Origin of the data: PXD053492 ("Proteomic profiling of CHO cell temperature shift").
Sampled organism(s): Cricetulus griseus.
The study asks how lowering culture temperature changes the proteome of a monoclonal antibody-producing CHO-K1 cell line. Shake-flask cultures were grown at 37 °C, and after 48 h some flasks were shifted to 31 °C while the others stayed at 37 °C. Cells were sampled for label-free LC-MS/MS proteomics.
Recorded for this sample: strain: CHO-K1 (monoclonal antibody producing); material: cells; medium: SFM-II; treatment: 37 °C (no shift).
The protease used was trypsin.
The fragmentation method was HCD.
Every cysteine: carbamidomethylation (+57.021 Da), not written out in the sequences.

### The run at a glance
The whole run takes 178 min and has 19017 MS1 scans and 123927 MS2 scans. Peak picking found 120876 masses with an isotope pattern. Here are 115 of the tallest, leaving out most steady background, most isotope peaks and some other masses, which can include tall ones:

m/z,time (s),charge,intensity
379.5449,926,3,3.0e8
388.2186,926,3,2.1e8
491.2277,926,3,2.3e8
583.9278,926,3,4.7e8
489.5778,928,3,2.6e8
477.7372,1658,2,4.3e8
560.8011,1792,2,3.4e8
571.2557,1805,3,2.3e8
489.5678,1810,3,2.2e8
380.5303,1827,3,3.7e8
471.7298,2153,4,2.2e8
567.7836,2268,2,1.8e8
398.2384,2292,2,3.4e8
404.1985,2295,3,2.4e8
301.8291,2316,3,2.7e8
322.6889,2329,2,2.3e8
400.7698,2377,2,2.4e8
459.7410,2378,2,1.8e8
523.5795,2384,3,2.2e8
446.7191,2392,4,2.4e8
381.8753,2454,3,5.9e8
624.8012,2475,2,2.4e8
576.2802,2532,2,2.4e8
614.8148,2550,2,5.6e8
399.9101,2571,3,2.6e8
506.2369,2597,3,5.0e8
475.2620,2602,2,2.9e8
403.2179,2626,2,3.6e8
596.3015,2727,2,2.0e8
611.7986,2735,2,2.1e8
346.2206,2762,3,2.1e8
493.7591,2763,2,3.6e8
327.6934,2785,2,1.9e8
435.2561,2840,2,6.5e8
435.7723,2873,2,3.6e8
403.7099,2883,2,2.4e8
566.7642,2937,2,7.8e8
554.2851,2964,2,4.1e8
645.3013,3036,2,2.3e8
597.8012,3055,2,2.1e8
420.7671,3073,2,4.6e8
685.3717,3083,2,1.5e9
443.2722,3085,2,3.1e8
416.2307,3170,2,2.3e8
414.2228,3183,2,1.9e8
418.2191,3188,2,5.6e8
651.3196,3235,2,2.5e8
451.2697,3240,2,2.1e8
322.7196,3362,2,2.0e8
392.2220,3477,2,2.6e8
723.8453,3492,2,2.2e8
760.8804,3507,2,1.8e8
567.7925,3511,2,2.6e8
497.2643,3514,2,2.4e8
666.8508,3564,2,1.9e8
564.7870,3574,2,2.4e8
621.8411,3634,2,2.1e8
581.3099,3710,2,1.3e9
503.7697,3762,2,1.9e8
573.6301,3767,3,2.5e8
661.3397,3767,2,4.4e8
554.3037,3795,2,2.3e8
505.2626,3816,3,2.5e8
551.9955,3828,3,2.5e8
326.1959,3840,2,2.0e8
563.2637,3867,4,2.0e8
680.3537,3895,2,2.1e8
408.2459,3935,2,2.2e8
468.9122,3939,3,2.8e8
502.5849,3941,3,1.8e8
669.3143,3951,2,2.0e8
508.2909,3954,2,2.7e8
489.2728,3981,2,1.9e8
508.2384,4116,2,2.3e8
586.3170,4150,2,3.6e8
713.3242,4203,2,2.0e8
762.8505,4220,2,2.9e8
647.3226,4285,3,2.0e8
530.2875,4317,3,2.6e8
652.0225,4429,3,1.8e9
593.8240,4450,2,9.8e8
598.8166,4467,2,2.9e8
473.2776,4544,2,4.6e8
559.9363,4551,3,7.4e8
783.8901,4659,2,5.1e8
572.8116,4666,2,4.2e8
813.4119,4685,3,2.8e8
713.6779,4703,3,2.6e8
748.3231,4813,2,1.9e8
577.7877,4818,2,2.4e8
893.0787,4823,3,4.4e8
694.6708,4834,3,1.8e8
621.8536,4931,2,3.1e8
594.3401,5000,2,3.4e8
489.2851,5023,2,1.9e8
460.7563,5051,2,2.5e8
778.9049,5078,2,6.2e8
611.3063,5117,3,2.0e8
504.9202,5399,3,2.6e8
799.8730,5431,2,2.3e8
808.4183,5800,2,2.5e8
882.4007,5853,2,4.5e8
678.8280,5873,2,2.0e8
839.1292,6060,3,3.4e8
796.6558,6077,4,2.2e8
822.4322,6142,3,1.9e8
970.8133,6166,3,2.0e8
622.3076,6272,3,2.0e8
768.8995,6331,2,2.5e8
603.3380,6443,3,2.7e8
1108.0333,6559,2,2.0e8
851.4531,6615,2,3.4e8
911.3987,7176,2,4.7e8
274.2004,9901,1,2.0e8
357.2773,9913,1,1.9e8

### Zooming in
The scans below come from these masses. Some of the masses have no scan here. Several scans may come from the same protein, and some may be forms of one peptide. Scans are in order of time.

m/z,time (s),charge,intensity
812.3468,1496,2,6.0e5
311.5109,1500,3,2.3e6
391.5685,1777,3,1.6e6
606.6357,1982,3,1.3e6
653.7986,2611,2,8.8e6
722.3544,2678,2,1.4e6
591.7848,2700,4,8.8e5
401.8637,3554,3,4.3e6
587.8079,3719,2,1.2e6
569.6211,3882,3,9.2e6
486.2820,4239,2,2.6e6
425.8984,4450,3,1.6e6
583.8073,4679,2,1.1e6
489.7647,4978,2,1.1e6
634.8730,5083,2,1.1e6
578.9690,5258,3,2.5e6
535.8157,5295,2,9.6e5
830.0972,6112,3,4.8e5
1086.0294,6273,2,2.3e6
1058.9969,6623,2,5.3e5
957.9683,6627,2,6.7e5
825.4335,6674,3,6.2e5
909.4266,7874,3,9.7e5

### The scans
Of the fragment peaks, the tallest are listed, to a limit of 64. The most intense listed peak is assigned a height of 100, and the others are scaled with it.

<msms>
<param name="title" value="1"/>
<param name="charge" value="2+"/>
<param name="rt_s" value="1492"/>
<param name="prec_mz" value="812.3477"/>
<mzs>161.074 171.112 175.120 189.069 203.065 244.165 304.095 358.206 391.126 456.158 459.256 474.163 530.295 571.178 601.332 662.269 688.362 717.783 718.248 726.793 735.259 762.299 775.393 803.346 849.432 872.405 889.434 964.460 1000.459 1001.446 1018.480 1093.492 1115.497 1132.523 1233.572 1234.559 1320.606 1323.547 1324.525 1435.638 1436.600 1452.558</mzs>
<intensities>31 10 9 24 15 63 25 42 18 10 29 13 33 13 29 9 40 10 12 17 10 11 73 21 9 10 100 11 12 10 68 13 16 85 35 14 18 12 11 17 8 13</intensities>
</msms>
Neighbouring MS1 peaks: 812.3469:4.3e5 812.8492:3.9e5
Best match: GMDSTNENSSAATNPK 0.99
From: RRP15-like protein (I79_000094, G3GRE9)
Marked peaks: 889.434 [y9], 1132.523 [y11], 775.393 [y8], 1018.480 [y10], 244.165 [y2], 358.206 [y3], 688.362 [y7], 1233.572 [y12], 530.295 [y5], 161.074 [a2], 601.332 [y6], 459.256 [y4], 304.095 [b3], 189.069 [b2], 803.346 [precursor-H2O++], 1320.606 [y13], 391.126 [b4], 1435.638 [y14], 1115.497 [y11-NH3], 203.065 [int(DS)], 474.163 [b5-H2O], 1000.459 [y10-H2O], 872.405 [y9-NH3], 1001.446 [y10-NH3], 735.259 [b7]

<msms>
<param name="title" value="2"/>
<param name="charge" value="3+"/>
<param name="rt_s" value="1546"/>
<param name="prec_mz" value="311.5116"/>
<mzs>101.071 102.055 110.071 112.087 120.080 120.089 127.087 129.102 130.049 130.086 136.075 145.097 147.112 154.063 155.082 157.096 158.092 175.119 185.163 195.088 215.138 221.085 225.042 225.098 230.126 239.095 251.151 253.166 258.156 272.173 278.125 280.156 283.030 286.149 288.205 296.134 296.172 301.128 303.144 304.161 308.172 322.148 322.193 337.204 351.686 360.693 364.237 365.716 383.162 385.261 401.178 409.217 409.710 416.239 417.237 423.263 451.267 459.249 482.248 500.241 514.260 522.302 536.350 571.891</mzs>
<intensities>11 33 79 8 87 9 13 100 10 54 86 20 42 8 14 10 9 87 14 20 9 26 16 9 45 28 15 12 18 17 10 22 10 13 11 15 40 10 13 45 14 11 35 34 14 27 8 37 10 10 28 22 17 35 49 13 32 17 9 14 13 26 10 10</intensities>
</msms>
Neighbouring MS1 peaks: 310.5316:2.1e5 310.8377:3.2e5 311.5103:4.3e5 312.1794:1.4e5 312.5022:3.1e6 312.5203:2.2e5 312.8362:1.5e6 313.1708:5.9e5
Best match: TTEGKQIR 0.65
From: Thrombospondin type-1 domain-containing protein 7A (Thsd7a, A0A9J7KDU2), if the peptide is right
Marked peaks: 175.119 [y1], 365.716 [y6++], 416.239 [y7++], 102.055 [Imm-E], 500.241 [b5-NH3], 101.071 [Imm-Q], 288.205 [y2], 158.092 [y1-NH3], 112.087 [Imm-R-NH3]

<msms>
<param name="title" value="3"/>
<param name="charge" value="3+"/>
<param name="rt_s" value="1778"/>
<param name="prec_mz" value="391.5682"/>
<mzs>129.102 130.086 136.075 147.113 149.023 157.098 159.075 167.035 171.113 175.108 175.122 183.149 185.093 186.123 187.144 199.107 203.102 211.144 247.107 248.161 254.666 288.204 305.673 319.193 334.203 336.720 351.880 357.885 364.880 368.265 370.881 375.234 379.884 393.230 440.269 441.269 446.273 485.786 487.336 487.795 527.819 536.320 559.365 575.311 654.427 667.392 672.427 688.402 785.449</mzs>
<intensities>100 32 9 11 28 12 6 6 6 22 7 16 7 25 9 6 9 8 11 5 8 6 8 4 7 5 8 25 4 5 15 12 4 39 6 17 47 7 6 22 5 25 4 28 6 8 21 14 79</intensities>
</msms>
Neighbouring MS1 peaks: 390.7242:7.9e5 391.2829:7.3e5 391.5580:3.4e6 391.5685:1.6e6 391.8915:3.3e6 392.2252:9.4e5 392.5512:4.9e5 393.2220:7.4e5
Best match: TPSSKPTILTK 0.98
From: RRP15-like protein (I79_000094, G3GRE9)
Marked peaks: 129.102 [y1-H2O], 130.086 [y1-NH3], 357.885 [y10+++], 536.320 [y10++], 487.795 [y9++], 672.427 [y6], 147.113 [y1], 654.427 [y6-H2O], 171.113 [a2], 199.107 [b2], 527.819 [y10-NH3++], 248.161 [y2], 336.720 [y6++]
Probable second peptide in the scan: TTGKPIEASIR, 3+, precursor 391.56. Ions: 203.102 [b2], 288.204 [y2], 375.234 [y3], 446.273 [y4], 575.311 [y5], 688.402 [y6], 785.449 [y7]

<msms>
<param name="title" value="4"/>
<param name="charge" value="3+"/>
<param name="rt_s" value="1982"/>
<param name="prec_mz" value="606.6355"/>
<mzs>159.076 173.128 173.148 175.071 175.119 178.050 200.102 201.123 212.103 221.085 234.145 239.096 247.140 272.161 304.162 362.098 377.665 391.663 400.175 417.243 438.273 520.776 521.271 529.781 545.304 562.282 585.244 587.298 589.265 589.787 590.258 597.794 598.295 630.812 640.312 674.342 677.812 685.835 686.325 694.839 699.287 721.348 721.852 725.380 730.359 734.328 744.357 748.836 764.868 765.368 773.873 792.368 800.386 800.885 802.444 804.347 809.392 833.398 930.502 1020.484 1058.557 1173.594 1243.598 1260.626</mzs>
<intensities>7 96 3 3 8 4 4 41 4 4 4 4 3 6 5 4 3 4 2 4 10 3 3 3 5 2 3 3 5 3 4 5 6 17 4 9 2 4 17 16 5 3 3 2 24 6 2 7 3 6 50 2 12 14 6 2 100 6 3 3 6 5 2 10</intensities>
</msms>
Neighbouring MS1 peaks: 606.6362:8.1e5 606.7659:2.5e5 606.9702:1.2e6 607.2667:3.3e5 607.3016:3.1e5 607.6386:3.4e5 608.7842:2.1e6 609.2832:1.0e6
Best match: SLASAQSDQQKEQLER 0.99
From: GPN-loop GTPase (Gpn1, G3GW97)
Marked peaks: 809.392 [y14++], 173.128 [a2], 773.873 [y13++], 201.123 [b2], 730.359 [y12++], 686.325 [y11-NH3++], 630.812 [y10++], 694.839 [y11++], 800.885 [y14-NH3++], 800.386 [y14-H2O++], 1260.626 [y10], 674.342 [y5], 175.119 [y1], 159.076 [int(AS)], 802.444 [y6], 272.161 [b3], 765.368 [y13-NH3++], 1058.557 [y8], 545.304 [y4], 1173.594 [y9], 304.162 [y2], 685.835 [y11-H2O++], 417.243 [y3], 200.102 [int(AQ)], 764.868 [y13-H2O++], 587.298 [y9++], 521.271 [y8-NH3++], 520.776 [y8-H2O++], 930.502 [y7], 529.781 [y8++], 721.852 [y12-NH3++], 721.348 [y12-H2O++], 1243.598 [y10-NH3]

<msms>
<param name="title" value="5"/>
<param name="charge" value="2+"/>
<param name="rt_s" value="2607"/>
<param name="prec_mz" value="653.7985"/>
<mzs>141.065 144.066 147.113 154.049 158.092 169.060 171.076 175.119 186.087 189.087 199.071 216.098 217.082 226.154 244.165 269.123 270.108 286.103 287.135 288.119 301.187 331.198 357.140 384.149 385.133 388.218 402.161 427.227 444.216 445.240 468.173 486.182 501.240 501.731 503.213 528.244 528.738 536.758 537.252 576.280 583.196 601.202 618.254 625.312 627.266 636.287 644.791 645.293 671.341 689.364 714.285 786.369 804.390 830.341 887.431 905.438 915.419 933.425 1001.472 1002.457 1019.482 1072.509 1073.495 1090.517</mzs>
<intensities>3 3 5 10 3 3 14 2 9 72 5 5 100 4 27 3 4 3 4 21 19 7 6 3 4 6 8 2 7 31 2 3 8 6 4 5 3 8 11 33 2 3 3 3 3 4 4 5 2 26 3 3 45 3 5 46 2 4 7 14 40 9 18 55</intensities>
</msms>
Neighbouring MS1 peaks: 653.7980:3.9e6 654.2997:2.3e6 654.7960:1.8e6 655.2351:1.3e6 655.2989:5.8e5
Best match: SEANTDLMGGSPK 0.99
From: Monocarboxylate transporter 1 (Slc16a1, G3IDS7)
Marked peaks: 217.082 [b2], 189.087 [a2], 1090.517 [y11], 905.438 [y9], 804.390 [y8], 1019.482 [y10], 576.280 [y6], 445.240 [y5], 244.165 [y2], 689.364 [y7], 288.119 [b3], 1073.495 [y11-NH3], 1002.457 [y10-NH3], 537.252 [y11-NH3++], 186.087 [int(AN)], 1072.509 [y11-H2O], 536.758 [y11-H2O++], 402.161 [b4], 501.240 [y10-H2O++], 331.198 [y3], 1001.472 [y10-H2O], 444.216 [y9-H2O++], 501.731 [y10-NH3++], 388.218 [y4], 645.293 [precursor-H2O++ iso1], 147.113 [y1], 216.098 [int(NT)], 887.431 [y9-H2O], 199.071 [b2-H2O], 270.108 [b3-H2O], 287.135 [int(ANT)], 226.154 [y2-H2O], 503.213 [b5], 385.133 [b4-NH3], 644.791 [precursor-H2O++], 384.149 [b4-H2O], 269.123 [int(ANT-H2O)], 486.182 [b5-NH3], 158.092 [int(AN-CO)], 427.227 [y5-H2O]

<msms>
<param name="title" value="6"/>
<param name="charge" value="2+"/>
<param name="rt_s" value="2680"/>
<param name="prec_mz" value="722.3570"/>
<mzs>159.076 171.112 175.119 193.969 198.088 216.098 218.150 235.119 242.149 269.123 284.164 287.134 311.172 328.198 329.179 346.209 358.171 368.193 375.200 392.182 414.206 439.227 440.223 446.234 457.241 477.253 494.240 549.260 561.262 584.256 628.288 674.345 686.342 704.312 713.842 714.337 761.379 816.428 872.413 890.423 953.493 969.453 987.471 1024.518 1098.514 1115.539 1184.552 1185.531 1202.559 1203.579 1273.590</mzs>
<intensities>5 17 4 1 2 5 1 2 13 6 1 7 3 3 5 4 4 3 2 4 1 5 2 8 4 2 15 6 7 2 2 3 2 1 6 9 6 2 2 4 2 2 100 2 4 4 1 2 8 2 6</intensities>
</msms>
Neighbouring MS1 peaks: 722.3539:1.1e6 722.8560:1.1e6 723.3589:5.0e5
Best match: AVASQPESIDAAER 0.99
From: 4'-phosphopantetheine phosphatase (Pank4, A0A8C2M1V8)
Marked peaks: 987.471 [y9], 171.112 [b2], 494.240 [y9++], 242.149 [b3], 714.337 [precursor-NH3++ iso1], 1202.559 [y11], 446.234 [y4], 287.134 [y2-NH3], 561.262 [y5], 1273.590 [y12], 761.379 [y7], 713.842 [precursor-NH3++], 549.260 [y10-H2O++], 439.227 [b5-H2O], 329.179 [b4], 159.076 [int(AS)], 216.098 [int(SQ)], 1115.539 [y10], 175.119 [y1], 1098.514 [y10-NH3], 457.241 [b5], 358.171 [y3-NH3], 890.423 [y8], 311.172 [b4-H2O], 674.345 [y6], 969.453 [y9-H2O], 1185.531 [y11-NH3], 872.413 [y8-H2O], 375.200 [y3], 198.088 [int(SQ-H2O)], 628.288 [y12-H2O++], 1184.552 [y11-H2O]

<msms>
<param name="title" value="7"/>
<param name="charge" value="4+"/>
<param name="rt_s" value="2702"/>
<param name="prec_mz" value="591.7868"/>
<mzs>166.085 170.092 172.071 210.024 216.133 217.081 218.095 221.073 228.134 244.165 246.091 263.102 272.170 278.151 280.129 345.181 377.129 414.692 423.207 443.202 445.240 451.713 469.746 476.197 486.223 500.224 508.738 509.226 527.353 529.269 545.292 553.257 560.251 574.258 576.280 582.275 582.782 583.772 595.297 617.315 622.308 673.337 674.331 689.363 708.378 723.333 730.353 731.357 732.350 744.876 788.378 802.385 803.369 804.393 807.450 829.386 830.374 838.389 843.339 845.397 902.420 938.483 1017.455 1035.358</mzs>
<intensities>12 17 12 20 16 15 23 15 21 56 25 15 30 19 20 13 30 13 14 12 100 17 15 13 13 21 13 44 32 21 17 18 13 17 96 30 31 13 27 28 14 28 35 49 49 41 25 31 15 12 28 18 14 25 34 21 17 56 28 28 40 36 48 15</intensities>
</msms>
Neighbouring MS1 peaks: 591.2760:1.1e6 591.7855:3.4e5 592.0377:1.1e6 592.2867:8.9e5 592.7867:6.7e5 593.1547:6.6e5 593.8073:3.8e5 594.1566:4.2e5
Against scan 5, this peptide measures about 1057.54 Da heavier. Recurring here: scan 5's y2, y5, y6, y7 and y8.
Best match: SKESLQEAGKSEANTDLMGGSPK 0.99
From: Monocarboxylate transporter 1 (Slc16a1, G3IDS7)
Marked peaks: 445.240 [y5], 576.280 [y6], 244.165 [y2], 838.389 [b16++], 689.363 [y7], 673.337 [b13++], 730.353 [b14++], 246.091 [int(MGG)], 804.393 [y8], 829.386 [b16-H2O++], 280.129 [y6-NH3++], 802.385 [b7], 545.292 [b5], 216.133 [b2]

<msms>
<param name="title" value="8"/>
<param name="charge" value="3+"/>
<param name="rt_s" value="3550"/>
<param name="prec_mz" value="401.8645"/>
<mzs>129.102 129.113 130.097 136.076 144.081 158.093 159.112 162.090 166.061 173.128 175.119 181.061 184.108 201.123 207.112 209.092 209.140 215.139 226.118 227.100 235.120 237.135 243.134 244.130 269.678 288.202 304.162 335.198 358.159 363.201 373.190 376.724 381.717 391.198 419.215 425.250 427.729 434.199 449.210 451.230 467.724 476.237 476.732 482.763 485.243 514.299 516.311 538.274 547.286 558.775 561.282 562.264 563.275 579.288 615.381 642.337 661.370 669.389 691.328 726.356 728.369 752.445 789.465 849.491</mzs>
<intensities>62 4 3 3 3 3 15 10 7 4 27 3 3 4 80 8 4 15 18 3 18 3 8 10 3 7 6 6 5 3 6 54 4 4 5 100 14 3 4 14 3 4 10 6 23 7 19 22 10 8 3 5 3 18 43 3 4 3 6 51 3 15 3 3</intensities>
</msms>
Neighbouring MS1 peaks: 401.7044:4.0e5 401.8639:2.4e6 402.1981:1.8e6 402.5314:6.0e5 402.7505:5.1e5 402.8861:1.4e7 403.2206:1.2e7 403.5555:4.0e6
Best match: SFDKFQFER 0.99
From: Glutamine--tRNA ligase (H671_4g13282, A0A061I7C5)
Marked peaks: 207.112 [a2], 726.356 [y5], 175.119 [y1], 485.243 [y7++], 226.118 [y3++], 579.288 [y4], 427.729 [y6++], 451.230 [y3], 476.732 [y7-NH3++], 558.775 [y8++], 304.162 [y2], 562.264 [y4-NH3], 419.215 [y6-NH3++], 391.198 [int(FDK)], 129.113 [Imm-R], 476.237 [y7-H2O++], 561.282 [y4-H2O], 158.093 [y1-NH3], 434.199 [y3-NH3]

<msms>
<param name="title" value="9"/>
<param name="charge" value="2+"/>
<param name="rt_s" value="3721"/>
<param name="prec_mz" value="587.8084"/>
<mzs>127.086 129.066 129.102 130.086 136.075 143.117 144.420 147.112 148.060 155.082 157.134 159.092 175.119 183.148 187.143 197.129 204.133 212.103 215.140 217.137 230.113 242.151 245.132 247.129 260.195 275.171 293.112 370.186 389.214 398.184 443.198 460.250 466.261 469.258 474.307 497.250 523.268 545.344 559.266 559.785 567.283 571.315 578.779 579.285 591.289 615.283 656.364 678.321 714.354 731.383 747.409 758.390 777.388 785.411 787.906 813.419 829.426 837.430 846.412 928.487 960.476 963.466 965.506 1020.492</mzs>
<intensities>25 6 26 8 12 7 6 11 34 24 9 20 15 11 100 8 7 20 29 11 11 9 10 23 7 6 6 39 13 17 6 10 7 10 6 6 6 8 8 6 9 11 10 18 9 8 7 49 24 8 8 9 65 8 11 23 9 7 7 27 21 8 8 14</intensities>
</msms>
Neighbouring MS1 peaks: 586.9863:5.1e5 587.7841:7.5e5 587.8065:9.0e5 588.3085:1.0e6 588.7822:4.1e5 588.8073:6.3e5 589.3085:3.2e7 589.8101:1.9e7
Best match: TIFTGHTAVVE 0.99
From: Histone-binding protein RBBP4 isoform X2 (Rbbp4, A0A8C2MZG6)
Marked peaks: 187.143 [a2], 148.060 [y1], 215.140 [b2], 928.487 [b9], 247.129 [y2], 813.419 [y8], 960.476 [y9], 579.285 [precursor-NH3++], 829.426 [b8], 758.390 [b7], 197.129 [b2-H2O]

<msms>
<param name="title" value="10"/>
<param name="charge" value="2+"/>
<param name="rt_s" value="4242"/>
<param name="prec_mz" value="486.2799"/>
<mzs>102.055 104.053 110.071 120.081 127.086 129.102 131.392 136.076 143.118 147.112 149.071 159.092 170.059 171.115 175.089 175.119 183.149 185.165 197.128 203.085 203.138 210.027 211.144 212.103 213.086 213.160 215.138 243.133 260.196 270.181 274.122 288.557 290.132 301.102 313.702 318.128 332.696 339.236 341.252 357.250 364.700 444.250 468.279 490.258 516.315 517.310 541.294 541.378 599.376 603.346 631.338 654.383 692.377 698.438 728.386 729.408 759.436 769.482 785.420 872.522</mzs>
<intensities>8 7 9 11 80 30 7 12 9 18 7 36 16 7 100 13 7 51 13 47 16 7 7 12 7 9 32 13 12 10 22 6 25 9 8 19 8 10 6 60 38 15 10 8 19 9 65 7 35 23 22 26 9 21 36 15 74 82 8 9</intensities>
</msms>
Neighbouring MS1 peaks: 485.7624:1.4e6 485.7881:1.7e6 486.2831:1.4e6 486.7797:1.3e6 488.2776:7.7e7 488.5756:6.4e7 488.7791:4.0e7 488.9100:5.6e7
Best match: AMAVLEPLK 0.99
From: Glutamine--tRNA ligase (H671_4g13282, A0A061I7C5)
Marked peaks: 175.089 [a2], 769.482 [y7], 357.250 [y3], 203.085 [b2], 599.376 [y5], 129.102 [y1-H2O], 274.122 [b3], 698.438 [y6], 147.112 [y1], 260.196 [y2], 468.279 [y4-H2O], 339.236 [y3-H2O], 102.055 [Imm-E], 104.053 [Imm-M]

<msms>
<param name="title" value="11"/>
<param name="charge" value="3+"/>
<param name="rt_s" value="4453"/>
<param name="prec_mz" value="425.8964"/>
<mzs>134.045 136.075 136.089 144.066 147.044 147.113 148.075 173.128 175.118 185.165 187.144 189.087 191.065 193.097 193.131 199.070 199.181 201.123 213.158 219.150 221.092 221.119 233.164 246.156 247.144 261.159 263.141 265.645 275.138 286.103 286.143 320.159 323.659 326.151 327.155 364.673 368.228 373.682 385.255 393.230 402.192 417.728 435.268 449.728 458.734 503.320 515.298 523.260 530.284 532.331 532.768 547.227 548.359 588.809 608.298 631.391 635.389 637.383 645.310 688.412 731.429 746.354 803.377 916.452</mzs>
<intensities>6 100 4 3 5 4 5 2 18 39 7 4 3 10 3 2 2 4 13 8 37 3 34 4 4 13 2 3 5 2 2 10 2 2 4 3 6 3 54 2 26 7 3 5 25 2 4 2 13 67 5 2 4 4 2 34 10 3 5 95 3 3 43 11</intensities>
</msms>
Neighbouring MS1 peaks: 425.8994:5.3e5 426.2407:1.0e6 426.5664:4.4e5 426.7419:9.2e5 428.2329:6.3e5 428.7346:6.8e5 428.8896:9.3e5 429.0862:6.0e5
Best match: VLFLGTDHFAR 0.99
From: Methionyl-tRNA formyltransferase, mitochondrial (I79_014765, G3HUZ2)
Marked peaks: 803.377 [y7], 185.165 [a2], 402.192 [y7++], 458.734 [y8++], 175.118 [y1], 530.284 [y4], 213.158 [b2], 916.452 [y8], 645.310 [y5], 449.728 [y8-H2O++], 588.809 [y10++], 246.156 [y2], 373.682 [y6++], 364.673 [y6-H2O++], 746.354 [y6], 265.645 [y4++], 393.230 [y3], 523.260 [y9-H2O++]
Probable second peptide in the scan: YGVFPLR, 2+, precursor 426.24. Ions: 221.092 [b2], 320.159 [b3], 385.255 [y3], 631.391 [y5], 688.412 [y6]

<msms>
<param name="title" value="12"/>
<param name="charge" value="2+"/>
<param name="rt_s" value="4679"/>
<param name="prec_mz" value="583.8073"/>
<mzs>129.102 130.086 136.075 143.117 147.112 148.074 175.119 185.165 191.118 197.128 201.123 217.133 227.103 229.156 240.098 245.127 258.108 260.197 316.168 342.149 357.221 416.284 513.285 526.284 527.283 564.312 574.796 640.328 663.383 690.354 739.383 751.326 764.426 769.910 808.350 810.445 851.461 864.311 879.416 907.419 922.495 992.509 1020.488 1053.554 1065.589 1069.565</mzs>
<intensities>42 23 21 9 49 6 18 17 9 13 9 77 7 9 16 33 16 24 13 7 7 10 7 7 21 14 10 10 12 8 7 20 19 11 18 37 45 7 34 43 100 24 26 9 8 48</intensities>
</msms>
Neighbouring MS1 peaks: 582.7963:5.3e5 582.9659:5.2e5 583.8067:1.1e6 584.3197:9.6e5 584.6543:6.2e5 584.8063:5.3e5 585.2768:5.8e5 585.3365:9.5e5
Best match: PFASTVFIER 0.90
From: Glutamine--tRNA ligase (H671_4g13282, A0A061I7C5)
Marked peaks: 922.495 [y8], 217.133 [a2], 1069.565 [y9], 851.461 [y7], 245.127 [b2], 992.509 [b9], 764.426 [y6], 175.119 [y1], 564.312 [y4], 316.168 [b3], 663.383 [y5], 201.123 [int(TV)], 526.284 [y9-H2O++]

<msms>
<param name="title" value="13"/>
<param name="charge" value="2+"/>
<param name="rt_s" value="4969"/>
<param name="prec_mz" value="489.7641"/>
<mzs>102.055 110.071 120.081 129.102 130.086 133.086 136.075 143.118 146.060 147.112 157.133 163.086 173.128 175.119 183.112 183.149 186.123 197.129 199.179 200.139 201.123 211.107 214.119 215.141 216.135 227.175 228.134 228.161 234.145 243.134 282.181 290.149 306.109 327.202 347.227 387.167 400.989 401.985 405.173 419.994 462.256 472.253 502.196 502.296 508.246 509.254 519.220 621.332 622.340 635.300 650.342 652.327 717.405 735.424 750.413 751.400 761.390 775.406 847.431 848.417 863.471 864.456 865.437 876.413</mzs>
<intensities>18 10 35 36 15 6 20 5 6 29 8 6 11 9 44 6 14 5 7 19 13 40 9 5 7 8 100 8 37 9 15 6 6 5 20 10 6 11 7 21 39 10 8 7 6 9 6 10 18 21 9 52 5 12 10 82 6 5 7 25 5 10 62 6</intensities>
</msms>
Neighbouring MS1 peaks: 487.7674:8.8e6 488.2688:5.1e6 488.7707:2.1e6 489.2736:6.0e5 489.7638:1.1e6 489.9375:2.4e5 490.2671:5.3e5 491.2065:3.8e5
Best match: LNVW[Trp->Kynurenin]DLSK 0.90
From: Histone-binding protein RBBP4 isoform X2 (Rbbp4, A0A8C2MZG6)
Marked peaks: 228.134 [b2], 751.400 [y6], 865.437 [y7], 652.327 [y5], 183.112 [int(LS-H2O)], 211.107 [b2-NH3], 462.256 [y4], 234.145 [y2], 129.102 [y1-H2O], 147.112 [y1], 848.417 [y7-NH3], 635.300 [y5-NH3], 347.227 [y3], 200.139 [a2], 130.086 [y1-NH3], 186.123 [int(NV-CO)], 201.123 [int(LS)], 173.128 [int(LS-CO)], 214.119 [int(NV)], 847.431 [y7-H2O], 216.135 [y2-H2O], 306.109 [int(W[Trp->Kynurenin]D)], 290.149 [int(VW[Trp->Kynurenin])], 519.220 [int(NVW[Trp->Kynurenin]D)], 327.202 [b3]

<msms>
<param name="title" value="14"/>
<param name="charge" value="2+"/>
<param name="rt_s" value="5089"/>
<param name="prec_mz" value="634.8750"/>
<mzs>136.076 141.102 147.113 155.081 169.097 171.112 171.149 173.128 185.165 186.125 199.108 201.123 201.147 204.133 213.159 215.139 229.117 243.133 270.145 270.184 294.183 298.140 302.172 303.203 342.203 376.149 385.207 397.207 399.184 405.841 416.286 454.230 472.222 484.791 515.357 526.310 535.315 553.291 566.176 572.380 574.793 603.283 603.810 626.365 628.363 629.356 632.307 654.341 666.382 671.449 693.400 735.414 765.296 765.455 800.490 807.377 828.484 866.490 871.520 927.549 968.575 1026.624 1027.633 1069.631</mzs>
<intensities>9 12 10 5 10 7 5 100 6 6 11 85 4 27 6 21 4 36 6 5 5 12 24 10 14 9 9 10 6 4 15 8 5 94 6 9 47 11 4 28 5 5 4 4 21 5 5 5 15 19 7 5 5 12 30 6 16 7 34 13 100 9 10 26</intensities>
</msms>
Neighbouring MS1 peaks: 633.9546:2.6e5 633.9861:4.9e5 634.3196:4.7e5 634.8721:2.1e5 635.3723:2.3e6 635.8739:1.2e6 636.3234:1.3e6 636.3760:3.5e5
Best match: LEVVTVPSLSPK 0.90
From: Methionyl-tRNA formyltransferase, mitochondrial (I79_014765, G3HUZ2)
Marked peaks: 243.133 [b2], 215.139 [a2], 628.363 [y6], 828.484 [y8], 342.203 [b3], 927.549 [y9], 1027.633 [y10 iso1], 147.113 [y1], 1026.624 [y10], 626.365 [precursor-NH3++]

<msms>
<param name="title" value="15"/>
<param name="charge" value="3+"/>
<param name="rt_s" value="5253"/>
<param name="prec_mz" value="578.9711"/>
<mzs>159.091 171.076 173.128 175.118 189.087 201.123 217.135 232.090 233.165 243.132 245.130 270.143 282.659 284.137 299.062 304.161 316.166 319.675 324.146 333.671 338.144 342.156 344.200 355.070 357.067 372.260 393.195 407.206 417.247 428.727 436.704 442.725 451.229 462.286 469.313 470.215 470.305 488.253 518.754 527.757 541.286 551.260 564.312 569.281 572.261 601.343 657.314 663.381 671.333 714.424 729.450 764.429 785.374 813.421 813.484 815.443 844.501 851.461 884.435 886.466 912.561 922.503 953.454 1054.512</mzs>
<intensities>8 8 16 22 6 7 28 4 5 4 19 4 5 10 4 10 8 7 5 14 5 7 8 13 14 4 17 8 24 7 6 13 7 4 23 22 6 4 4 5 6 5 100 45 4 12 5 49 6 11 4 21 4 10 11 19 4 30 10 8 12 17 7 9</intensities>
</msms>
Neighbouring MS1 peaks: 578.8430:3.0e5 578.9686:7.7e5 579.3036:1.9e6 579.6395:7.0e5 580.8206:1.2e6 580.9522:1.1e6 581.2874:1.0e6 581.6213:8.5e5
Against scan 12, the neutral mass is about 568.29 Da heavier. The peaks in common include scan 12's y1, y4, y5, y6, y7 and y8.
Best match: GFHQVPFASTVFIER 0.99
From: Glutamine--tRNA ligase (H671_4g13282, A0A061I7C5)
Marked peaks: 564.312 [y4], 663.381 [y5], 569.281 [b5], 851.461 [y7], 217.135 [int(PF-CO)], 417.247 [y3], 175.118 [y1], 470.215 [b4], 764.429 [y6], 245.130 [int(PF)], 922.503 [y8], 173.128 [int(TV-CO)], 333.671 [b6++], 442.725 [b8++], 884.435 [b8], 304.161 [y2], 1054.512 [b10-H2O], 407.206 [b7++], 316.166 [int(PFA)], 171.076 [int(ST-H2O)], 342.156 [b3], 953.454 [b9-H2O], 201.123 [int(TV)], 541.286 [a5], 189.087 [int(ST)], 282.659 [y4++], 527.757 [b10-H2O++], 324.146 [b3-H2O], 243.132 [int(IE)]

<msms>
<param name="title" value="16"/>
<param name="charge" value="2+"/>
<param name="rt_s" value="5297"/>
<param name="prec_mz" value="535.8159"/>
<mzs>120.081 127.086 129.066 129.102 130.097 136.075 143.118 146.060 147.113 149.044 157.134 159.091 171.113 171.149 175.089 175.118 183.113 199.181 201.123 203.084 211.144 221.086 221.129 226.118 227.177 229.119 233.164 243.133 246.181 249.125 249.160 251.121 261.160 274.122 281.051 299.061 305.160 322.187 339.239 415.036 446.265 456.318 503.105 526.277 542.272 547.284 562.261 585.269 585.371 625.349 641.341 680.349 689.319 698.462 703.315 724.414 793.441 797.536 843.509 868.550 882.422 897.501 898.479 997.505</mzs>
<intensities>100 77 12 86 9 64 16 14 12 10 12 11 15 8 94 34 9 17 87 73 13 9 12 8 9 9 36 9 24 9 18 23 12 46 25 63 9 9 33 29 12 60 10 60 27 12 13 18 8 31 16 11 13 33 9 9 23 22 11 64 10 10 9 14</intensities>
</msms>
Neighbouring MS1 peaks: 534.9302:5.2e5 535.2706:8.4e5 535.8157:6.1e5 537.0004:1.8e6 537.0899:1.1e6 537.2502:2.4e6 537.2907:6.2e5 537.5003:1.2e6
Compared with scan 10, this peptide measures about 99.07 Da heavier. The peaks in common include scan 10's b2 and b3. Moved by the same mass: that scan's y1 to 246.181 (y2 here), y3 to 456.318 (y4 here), y7 to 868.550 (y8 here).
Best match: AMAVLEPLKV 0.98
From: Glutamine--tRNA ligase (H671_4g13282, A0A061I7C5)
Marked peaks: 175.089 [a2], 203.084 [b2], 868.550 [y8], 456.318 [y4], 274.122 [b3], 339.239 [int(PLK)], 246.181 [y2]

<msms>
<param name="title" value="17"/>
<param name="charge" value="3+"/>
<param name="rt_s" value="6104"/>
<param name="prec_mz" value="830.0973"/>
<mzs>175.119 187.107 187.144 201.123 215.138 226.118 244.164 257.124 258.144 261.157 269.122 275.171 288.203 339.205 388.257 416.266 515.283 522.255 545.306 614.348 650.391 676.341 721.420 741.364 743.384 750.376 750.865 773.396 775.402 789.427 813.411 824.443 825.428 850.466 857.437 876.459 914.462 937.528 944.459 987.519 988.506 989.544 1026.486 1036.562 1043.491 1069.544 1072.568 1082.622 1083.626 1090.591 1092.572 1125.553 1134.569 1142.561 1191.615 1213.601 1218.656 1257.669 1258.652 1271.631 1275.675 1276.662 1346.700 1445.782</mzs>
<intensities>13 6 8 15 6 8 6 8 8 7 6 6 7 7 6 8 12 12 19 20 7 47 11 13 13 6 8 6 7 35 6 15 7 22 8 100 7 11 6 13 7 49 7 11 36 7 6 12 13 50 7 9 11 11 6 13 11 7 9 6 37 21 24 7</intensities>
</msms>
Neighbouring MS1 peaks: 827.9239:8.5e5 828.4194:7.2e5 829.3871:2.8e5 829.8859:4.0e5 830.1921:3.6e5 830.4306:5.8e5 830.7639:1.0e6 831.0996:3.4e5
Best match: TAKDVVENGEVAGQTLSLMEQLR 0.90
From: Glutamine--tRNA ligase (H671_4g13282, A0A061I7C5)
Marked peaks: 876.459 [y7], 1090.591 [y9], 989.544 [y8], 676.341 [y5], 1275.675 [y11], 1043.491 [b10], 789.427 [y6], 1346.700 [y12], 614.348 [b6], 545.306 [y4], 201.123 [int(LS)], 987.519 [y18++], 175.119 [y1], 743.384 [b7], 1213.601 [b12], 741.364 [b15-H2O++], 522.255 [b10++], 515.283 [b5], 1142.561 [b11], 1218.656 [y10], 1125.553 [b11-NH3], 1258.652 [y11-NH3], 258.144 [b5++], 416.266 [y3], 257.124 [int(AGQ)], 857.437 [b8], 187.144 [int(TL-CO)], 1257.669 [y11-H2O], 1445.782 [y13], 914.462 [b9], 1026.486 [b10-NH3], 288.203 [y2], 215.138 [int(TL)], 1072.568 [y9-H2O], 750.376 [b15++]
Probable second peptide in the scan: DIKPQLELIEDEEKLKETESVEAYVIQK, 4+, precursor 829.94. Ions: 275.171 [y2], 388.257 [y3], 650.391 [y5], 721.420 [y6], 850.466 [y7], 937.528 [b8], 1036.562 [y9]

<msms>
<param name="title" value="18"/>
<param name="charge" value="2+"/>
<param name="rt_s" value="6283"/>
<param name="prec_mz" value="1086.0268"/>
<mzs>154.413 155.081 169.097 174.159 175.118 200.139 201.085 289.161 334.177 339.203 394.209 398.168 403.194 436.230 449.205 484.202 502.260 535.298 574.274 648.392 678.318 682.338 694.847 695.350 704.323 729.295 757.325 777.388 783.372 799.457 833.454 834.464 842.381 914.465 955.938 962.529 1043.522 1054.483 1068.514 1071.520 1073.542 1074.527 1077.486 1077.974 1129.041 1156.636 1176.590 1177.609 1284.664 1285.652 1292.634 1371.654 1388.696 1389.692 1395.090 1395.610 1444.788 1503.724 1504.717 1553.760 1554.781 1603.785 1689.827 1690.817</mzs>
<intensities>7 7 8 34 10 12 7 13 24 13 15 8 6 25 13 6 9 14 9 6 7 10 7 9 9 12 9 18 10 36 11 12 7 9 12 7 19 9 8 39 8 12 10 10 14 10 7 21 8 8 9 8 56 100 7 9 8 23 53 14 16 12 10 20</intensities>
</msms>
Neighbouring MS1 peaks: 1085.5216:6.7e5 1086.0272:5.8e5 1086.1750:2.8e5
Best match: LGYFSVDPDSQQGQ[Deamidated]LVFNR 0.90
From: Glutamine--tRNA ligase (H671_4g13282, A0A061I7C5)
Marked peaks: 1389.692 [y12], 1504.717 [y13], 436.230 [y3], 334.177 [b3], 1177.609 [y10], 1690.817 [y15], 535.298 [y4], 289.161 [y2], 449.205 [int(FSVD)], 1603.785 [y14], 834.464 [y7], 175.118 [y1], 1292.634 [y11], 695.350 [y12++], 1073.542 [y9-NH3], 1371.654 [y12-H2O], 962.529 [y8], 648.392 [y5]

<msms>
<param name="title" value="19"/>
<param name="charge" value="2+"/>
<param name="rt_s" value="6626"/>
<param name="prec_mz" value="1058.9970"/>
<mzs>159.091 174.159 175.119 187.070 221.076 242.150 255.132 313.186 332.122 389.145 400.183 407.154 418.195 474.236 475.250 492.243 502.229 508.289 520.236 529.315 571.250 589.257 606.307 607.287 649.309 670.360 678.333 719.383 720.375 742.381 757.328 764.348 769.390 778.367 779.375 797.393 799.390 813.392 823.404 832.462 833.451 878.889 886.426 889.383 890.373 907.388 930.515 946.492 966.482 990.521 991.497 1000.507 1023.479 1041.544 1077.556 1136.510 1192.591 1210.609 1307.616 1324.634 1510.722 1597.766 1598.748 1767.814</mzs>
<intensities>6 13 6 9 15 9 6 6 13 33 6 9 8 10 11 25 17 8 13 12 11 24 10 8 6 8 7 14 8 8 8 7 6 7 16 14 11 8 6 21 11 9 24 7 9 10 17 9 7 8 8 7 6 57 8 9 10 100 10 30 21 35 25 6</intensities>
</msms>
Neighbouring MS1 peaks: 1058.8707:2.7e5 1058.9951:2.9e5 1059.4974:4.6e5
Best match: EGYGLSWNPNLSGHLLSASD 0.99
From: Histone-binding protein RBBP4 isoform X2 (Rbbp4, A0A8C2MZG6)
Marked peaks: 1210.609 [y12], 1597.766 [y15], 389.145 [b4-H2O], 1324.634 [y13], 492.243 [a5], 589.257 [b6-H2O], 886.426 [y9], 1510.722 [y14], 502.229 [b5-H2O], 221.076 [y2], 520.236 [b5], 332.122 [b3-H2O], 799.390 [y8], 907.388 [b8], 1192.591 [y12-H2O], 1307.616 [y13-NH3], 890.373 [b8-NH3], 187.070 [b2], 407.154 [b4], 742.381 [y7], 813.392 [b15++], 889.383 [b8-H2O], 159.091 [Imm-W]

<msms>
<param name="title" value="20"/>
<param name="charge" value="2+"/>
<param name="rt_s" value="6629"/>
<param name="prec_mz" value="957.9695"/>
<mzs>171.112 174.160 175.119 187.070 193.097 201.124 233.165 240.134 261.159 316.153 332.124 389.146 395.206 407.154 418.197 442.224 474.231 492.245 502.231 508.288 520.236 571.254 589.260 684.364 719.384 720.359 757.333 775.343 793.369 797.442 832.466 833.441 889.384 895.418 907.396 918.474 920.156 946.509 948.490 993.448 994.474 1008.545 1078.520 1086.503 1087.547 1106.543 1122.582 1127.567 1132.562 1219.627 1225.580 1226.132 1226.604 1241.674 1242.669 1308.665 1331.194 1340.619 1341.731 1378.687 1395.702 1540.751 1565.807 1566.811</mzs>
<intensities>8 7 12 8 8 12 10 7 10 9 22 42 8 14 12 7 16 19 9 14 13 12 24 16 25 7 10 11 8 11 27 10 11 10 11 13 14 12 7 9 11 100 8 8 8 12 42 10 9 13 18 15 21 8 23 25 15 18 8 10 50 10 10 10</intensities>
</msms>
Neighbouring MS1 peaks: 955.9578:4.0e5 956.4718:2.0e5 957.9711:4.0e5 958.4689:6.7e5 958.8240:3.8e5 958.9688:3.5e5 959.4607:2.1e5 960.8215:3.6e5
Relative to scan 19, the neutral mass is about 202.05 Da lighter. The peaks in common include scan 19's b2, b4, b5 and b8. Moved by the same mass: that scan's y9 to 684.364 (y7 here), y12 to 1008.545 (y10 here), y13 to 1122.582 (y11 here), y14 to 1308.665 (y12 here), y15 to 1395.702 (y13 here).
Best match: EGYGLSWNPNLSGHLLSA 0.99
From: Histone-binding protein RBBP4 isoform X2 (Rbbp4, A0A8C2MZG6)
Marked peaks: 1008.545 [y10], 1395.702 [y13], 1122.582 [y11], 389.146 [b4-H2O], 1308.665 [y12], 589.260 [b6-H2O], 332.124 [b3-H2O], 492.245 [a5], 684.364 [y7], 407.154 [b4], 520.236 [b5], 201.124 [int(LS)], 889.384 [b8-H2O], 775.343 [b7-H2O], 907.396 [b8], 797.442 [y8], 1566.811 [y15 iso1], 1565.807 [y15], 1378.687 [y13-NH3], 502.231 [b5-H2O], 171.112 [int(GL)], 187.070 [b2]

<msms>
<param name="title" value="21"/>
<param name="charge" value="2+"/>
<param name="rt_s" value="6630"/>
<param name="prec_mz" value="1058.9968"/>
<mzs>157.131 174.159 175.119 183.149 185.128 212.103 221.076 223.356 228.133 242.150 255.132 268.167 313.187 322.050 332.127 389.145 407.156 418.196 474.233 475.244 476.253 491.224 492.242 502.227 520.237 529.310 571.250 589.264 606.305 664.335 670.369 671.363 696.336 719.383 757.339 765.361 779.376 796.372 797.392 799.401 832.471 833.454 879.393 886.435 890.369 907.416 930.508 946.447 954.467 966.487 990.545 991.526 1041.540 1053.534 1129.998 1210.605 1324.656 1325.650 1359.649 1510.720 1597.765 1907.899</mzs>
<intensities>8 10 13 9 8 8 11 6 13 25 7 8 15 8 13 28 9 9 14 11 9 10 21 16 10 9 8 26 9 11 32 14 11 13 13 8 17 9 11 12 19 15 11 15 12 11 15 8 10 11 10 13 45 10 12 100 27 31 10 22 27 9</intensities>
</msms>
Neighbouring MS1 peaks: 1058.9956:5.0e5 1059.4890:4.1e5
Same precursor as scan 19 and at about the same time. Shared peaks include scan 19's b5, y2, y8, y9, y12, y13, y14 and y15.
Best match: EGYGLSWNPNLSGHLLSASD 0.90
From: Histone-binding protein RBBP4 isoform X2 (Rbbp4, A0A8C2MZG6)
Marked peaks: 1210.605 [y12], 1325.650 [y13 iso1], 389.145 [b4-H2O], 1324.656 [y13], 1597.765 [y15], 589.264 [b6-H2O], 1510.720 [y14], 492.242 [a5], 502.227 [b5-H2O], 886.435 [y9], 332.127 [b3-H2O], 799.401 [y8], 890.369 [b8-NH3], 221.076 [y2], 520.237 [b5], 407.156 [b4]

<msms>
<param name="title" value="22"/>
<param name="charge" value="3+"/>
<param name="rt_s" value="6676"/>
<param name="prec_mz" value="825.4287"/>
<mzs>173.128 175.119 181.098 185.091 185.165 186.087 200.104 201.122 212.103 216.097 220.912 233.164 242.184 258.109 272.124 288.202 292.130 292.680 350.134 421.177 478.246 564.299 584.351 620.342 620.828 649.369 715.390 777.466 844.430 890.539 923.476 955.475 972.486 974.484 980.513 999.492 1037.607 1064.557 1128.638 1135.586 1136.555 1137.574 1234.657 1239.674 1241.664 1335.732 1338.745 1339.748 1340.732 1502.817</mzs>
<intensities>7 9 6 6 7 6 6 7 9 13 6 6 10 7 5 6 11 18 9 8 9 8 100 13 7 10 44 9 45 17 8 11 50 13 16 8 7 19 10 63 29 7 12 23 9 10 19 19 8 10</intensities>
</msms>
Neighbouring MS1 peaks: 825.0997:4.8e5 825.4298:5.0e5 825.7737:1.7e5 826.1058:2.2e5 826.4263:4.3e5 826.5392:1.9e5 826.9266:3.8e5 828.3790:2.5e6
Best match: no peptide assigned
Several fragments fit a peptide of similar m/z: LKPNPNLLFSDVYQEMPAQLR, 3+, precursor 825.10. Ions: 175.119 [y1], 242.184 [b2], 288.202 [y2], 584.351 [y5], 715.390 [y6], 777.466 [b7], 844.430 [y7], 1239.674 [b11], 1338.745 [b12]

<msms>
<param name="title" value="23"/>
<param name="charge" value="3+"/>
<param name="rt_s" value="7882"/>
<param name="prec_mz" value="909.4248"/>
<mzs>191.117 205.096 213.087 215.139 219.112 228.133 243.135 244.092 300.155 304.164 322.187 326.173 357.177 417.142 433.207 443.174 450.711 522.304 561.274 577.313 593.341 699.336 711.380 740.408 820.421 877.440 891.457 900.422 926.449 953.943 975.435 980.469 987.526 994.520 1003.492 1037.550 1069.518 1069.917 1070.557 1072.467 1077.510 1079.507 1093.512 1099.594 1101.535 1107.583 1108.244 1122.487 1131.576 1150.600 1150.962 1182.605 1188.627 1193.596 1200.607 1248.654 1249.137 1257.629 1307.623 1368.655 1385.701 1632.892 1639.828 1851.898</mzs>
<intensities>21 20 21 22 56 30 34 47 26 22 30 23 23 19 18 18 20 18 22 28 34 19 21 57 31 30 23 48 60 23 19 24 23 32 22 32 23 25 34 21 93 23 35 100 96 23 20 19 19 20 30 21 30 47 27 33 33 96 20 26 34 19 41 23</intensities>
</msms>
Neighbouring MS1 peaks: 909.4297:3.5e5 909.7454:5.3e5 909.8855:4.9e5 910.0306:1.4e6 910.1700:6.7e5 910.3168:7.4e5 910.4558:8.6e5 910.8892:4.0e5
Best match: PLDFTFVCPTEIIAFSNHAEDFR 0.35
From: Peroxiredoxin-2 (PRDX2, Q8K3U7), if the peptide is right
Marked peaks: 1077.510 [b9], 219.112 [y3++], 820.421 [b7], 322.187 [y2], 980.469 [b8], 326.173 [b3], 953.943 [y16++], 1003.492 [y17++], 1307.623 [b11], 1122.487 [y9], 975.435 [y8]

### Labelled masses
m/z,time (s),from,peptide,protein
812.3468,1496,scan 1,GMDSTNENSSAATNPK,RRP15-like protein (G3GRE9)
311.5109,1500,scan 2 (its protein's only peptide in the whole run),TTEGKQIR (uncertain),"Thsd7a, if the peptide is right (rests on one peptide)"
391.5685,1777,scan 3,TPSSKPTILTK,RRP15-like protein (G3GRE9)
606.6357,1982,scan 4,SLASAQSDQQKEQLER,Gpn1
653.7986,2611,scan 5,SEANTDLMGGSPK,Slc16a1
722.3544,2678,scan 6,AVASQPESIDAAER,Pank4
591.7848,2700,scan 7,SKESLQEAGKSEANTDLMGGSPK,Slc16a1
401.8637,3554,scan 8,SFDKFQFER,Glutamine--tRNA ligase (A0A061I7C5)
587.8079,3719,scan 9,TIFTGHTAVVE,Rbbp4
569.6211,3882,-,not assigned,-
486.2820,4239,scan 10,AMAVLEPLK,Glutamine--tRNA ligase (A0A061I7C5)
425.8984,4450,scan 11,VLFLGTDHFAR,"Methionyl-tRNA formyltransferase, mitochondrial (G3HUZ2)"
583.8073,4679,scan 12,PFASTVFIER,Glutamine--tRNA ligase (A0A061I7C5)
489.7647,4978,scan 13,LNVW[Trp->Kynurenin]DLSK,Rbbp4
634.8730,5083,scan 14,LEVVTVPSLSPK,"Methionyl-tRNA formyltransferase, mitochondrial (G3HUZ2)"
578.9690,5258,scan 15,GFHQVPFASTVFIER,Glutamine--tRNA ligase (A0A061I7C5)
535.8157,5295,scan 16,AMAVLEPLKV,Glutamine--tRNA ligase (A0A061I7C5)
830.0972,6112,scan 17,TAKDVVENGEVAGQTLSLMEQLR,Glutamine--tRNA ligase (A0A061I7C5)
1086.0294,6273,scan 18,LGYFSVDPDSQQGQ[Deamidated]LVFNR,Glutamine--tRNA ligase (A0A061I7C5)
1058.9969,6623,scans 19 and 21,EGYGLSWNPNLSGHLLSASD,Rbbp4
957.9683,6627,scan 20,EGYGLSWNPNLSGHLLSA,Rbbp4
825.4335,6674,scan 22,not assigned,-
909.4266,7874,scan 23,PLDFTFVCPTEIIAFSNHAEDFR (only a guess),"PRDX2, if the peptide is right"

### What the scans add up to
- Scans 1 and 3: 2 peptides of RRP15-like protein (I79_000094, G3GRE9). These scans cover residues 206-216 and 318-333 of its 380 residues.
- Scans 5 and 7: 2 peptides of Monocarboxylate transporter 1 (Slc16a1, G3IDS7). These scans cover residues 210-232 of its 494 residues.
- Scans 8, 10, 12, 15, 16, 17 and 18: 7 peptides of Glutamine--tRNA ligase (H671_4g13282, A0A061I7C5). These scans cover residues 222-244, 601-610, 635-649 and 770-797 of its 808 residues.
- Scans 9, 13, 19, 20 and 21: 4 peptides of Histone-binding protein RBBP4 isoform X2 (Rbbp4, A0A8C2MZG6). These scans cover residues 179-198, 221-231 and 342-349 of its 425 residues.
- Scans 11 and 14: 2 peptides of Methionyl-tRNA formyltransferase, mitochondrial (I79_014765, G3HUZ2). These scans cover residues 59-69 and 90-101 of its 400 residues.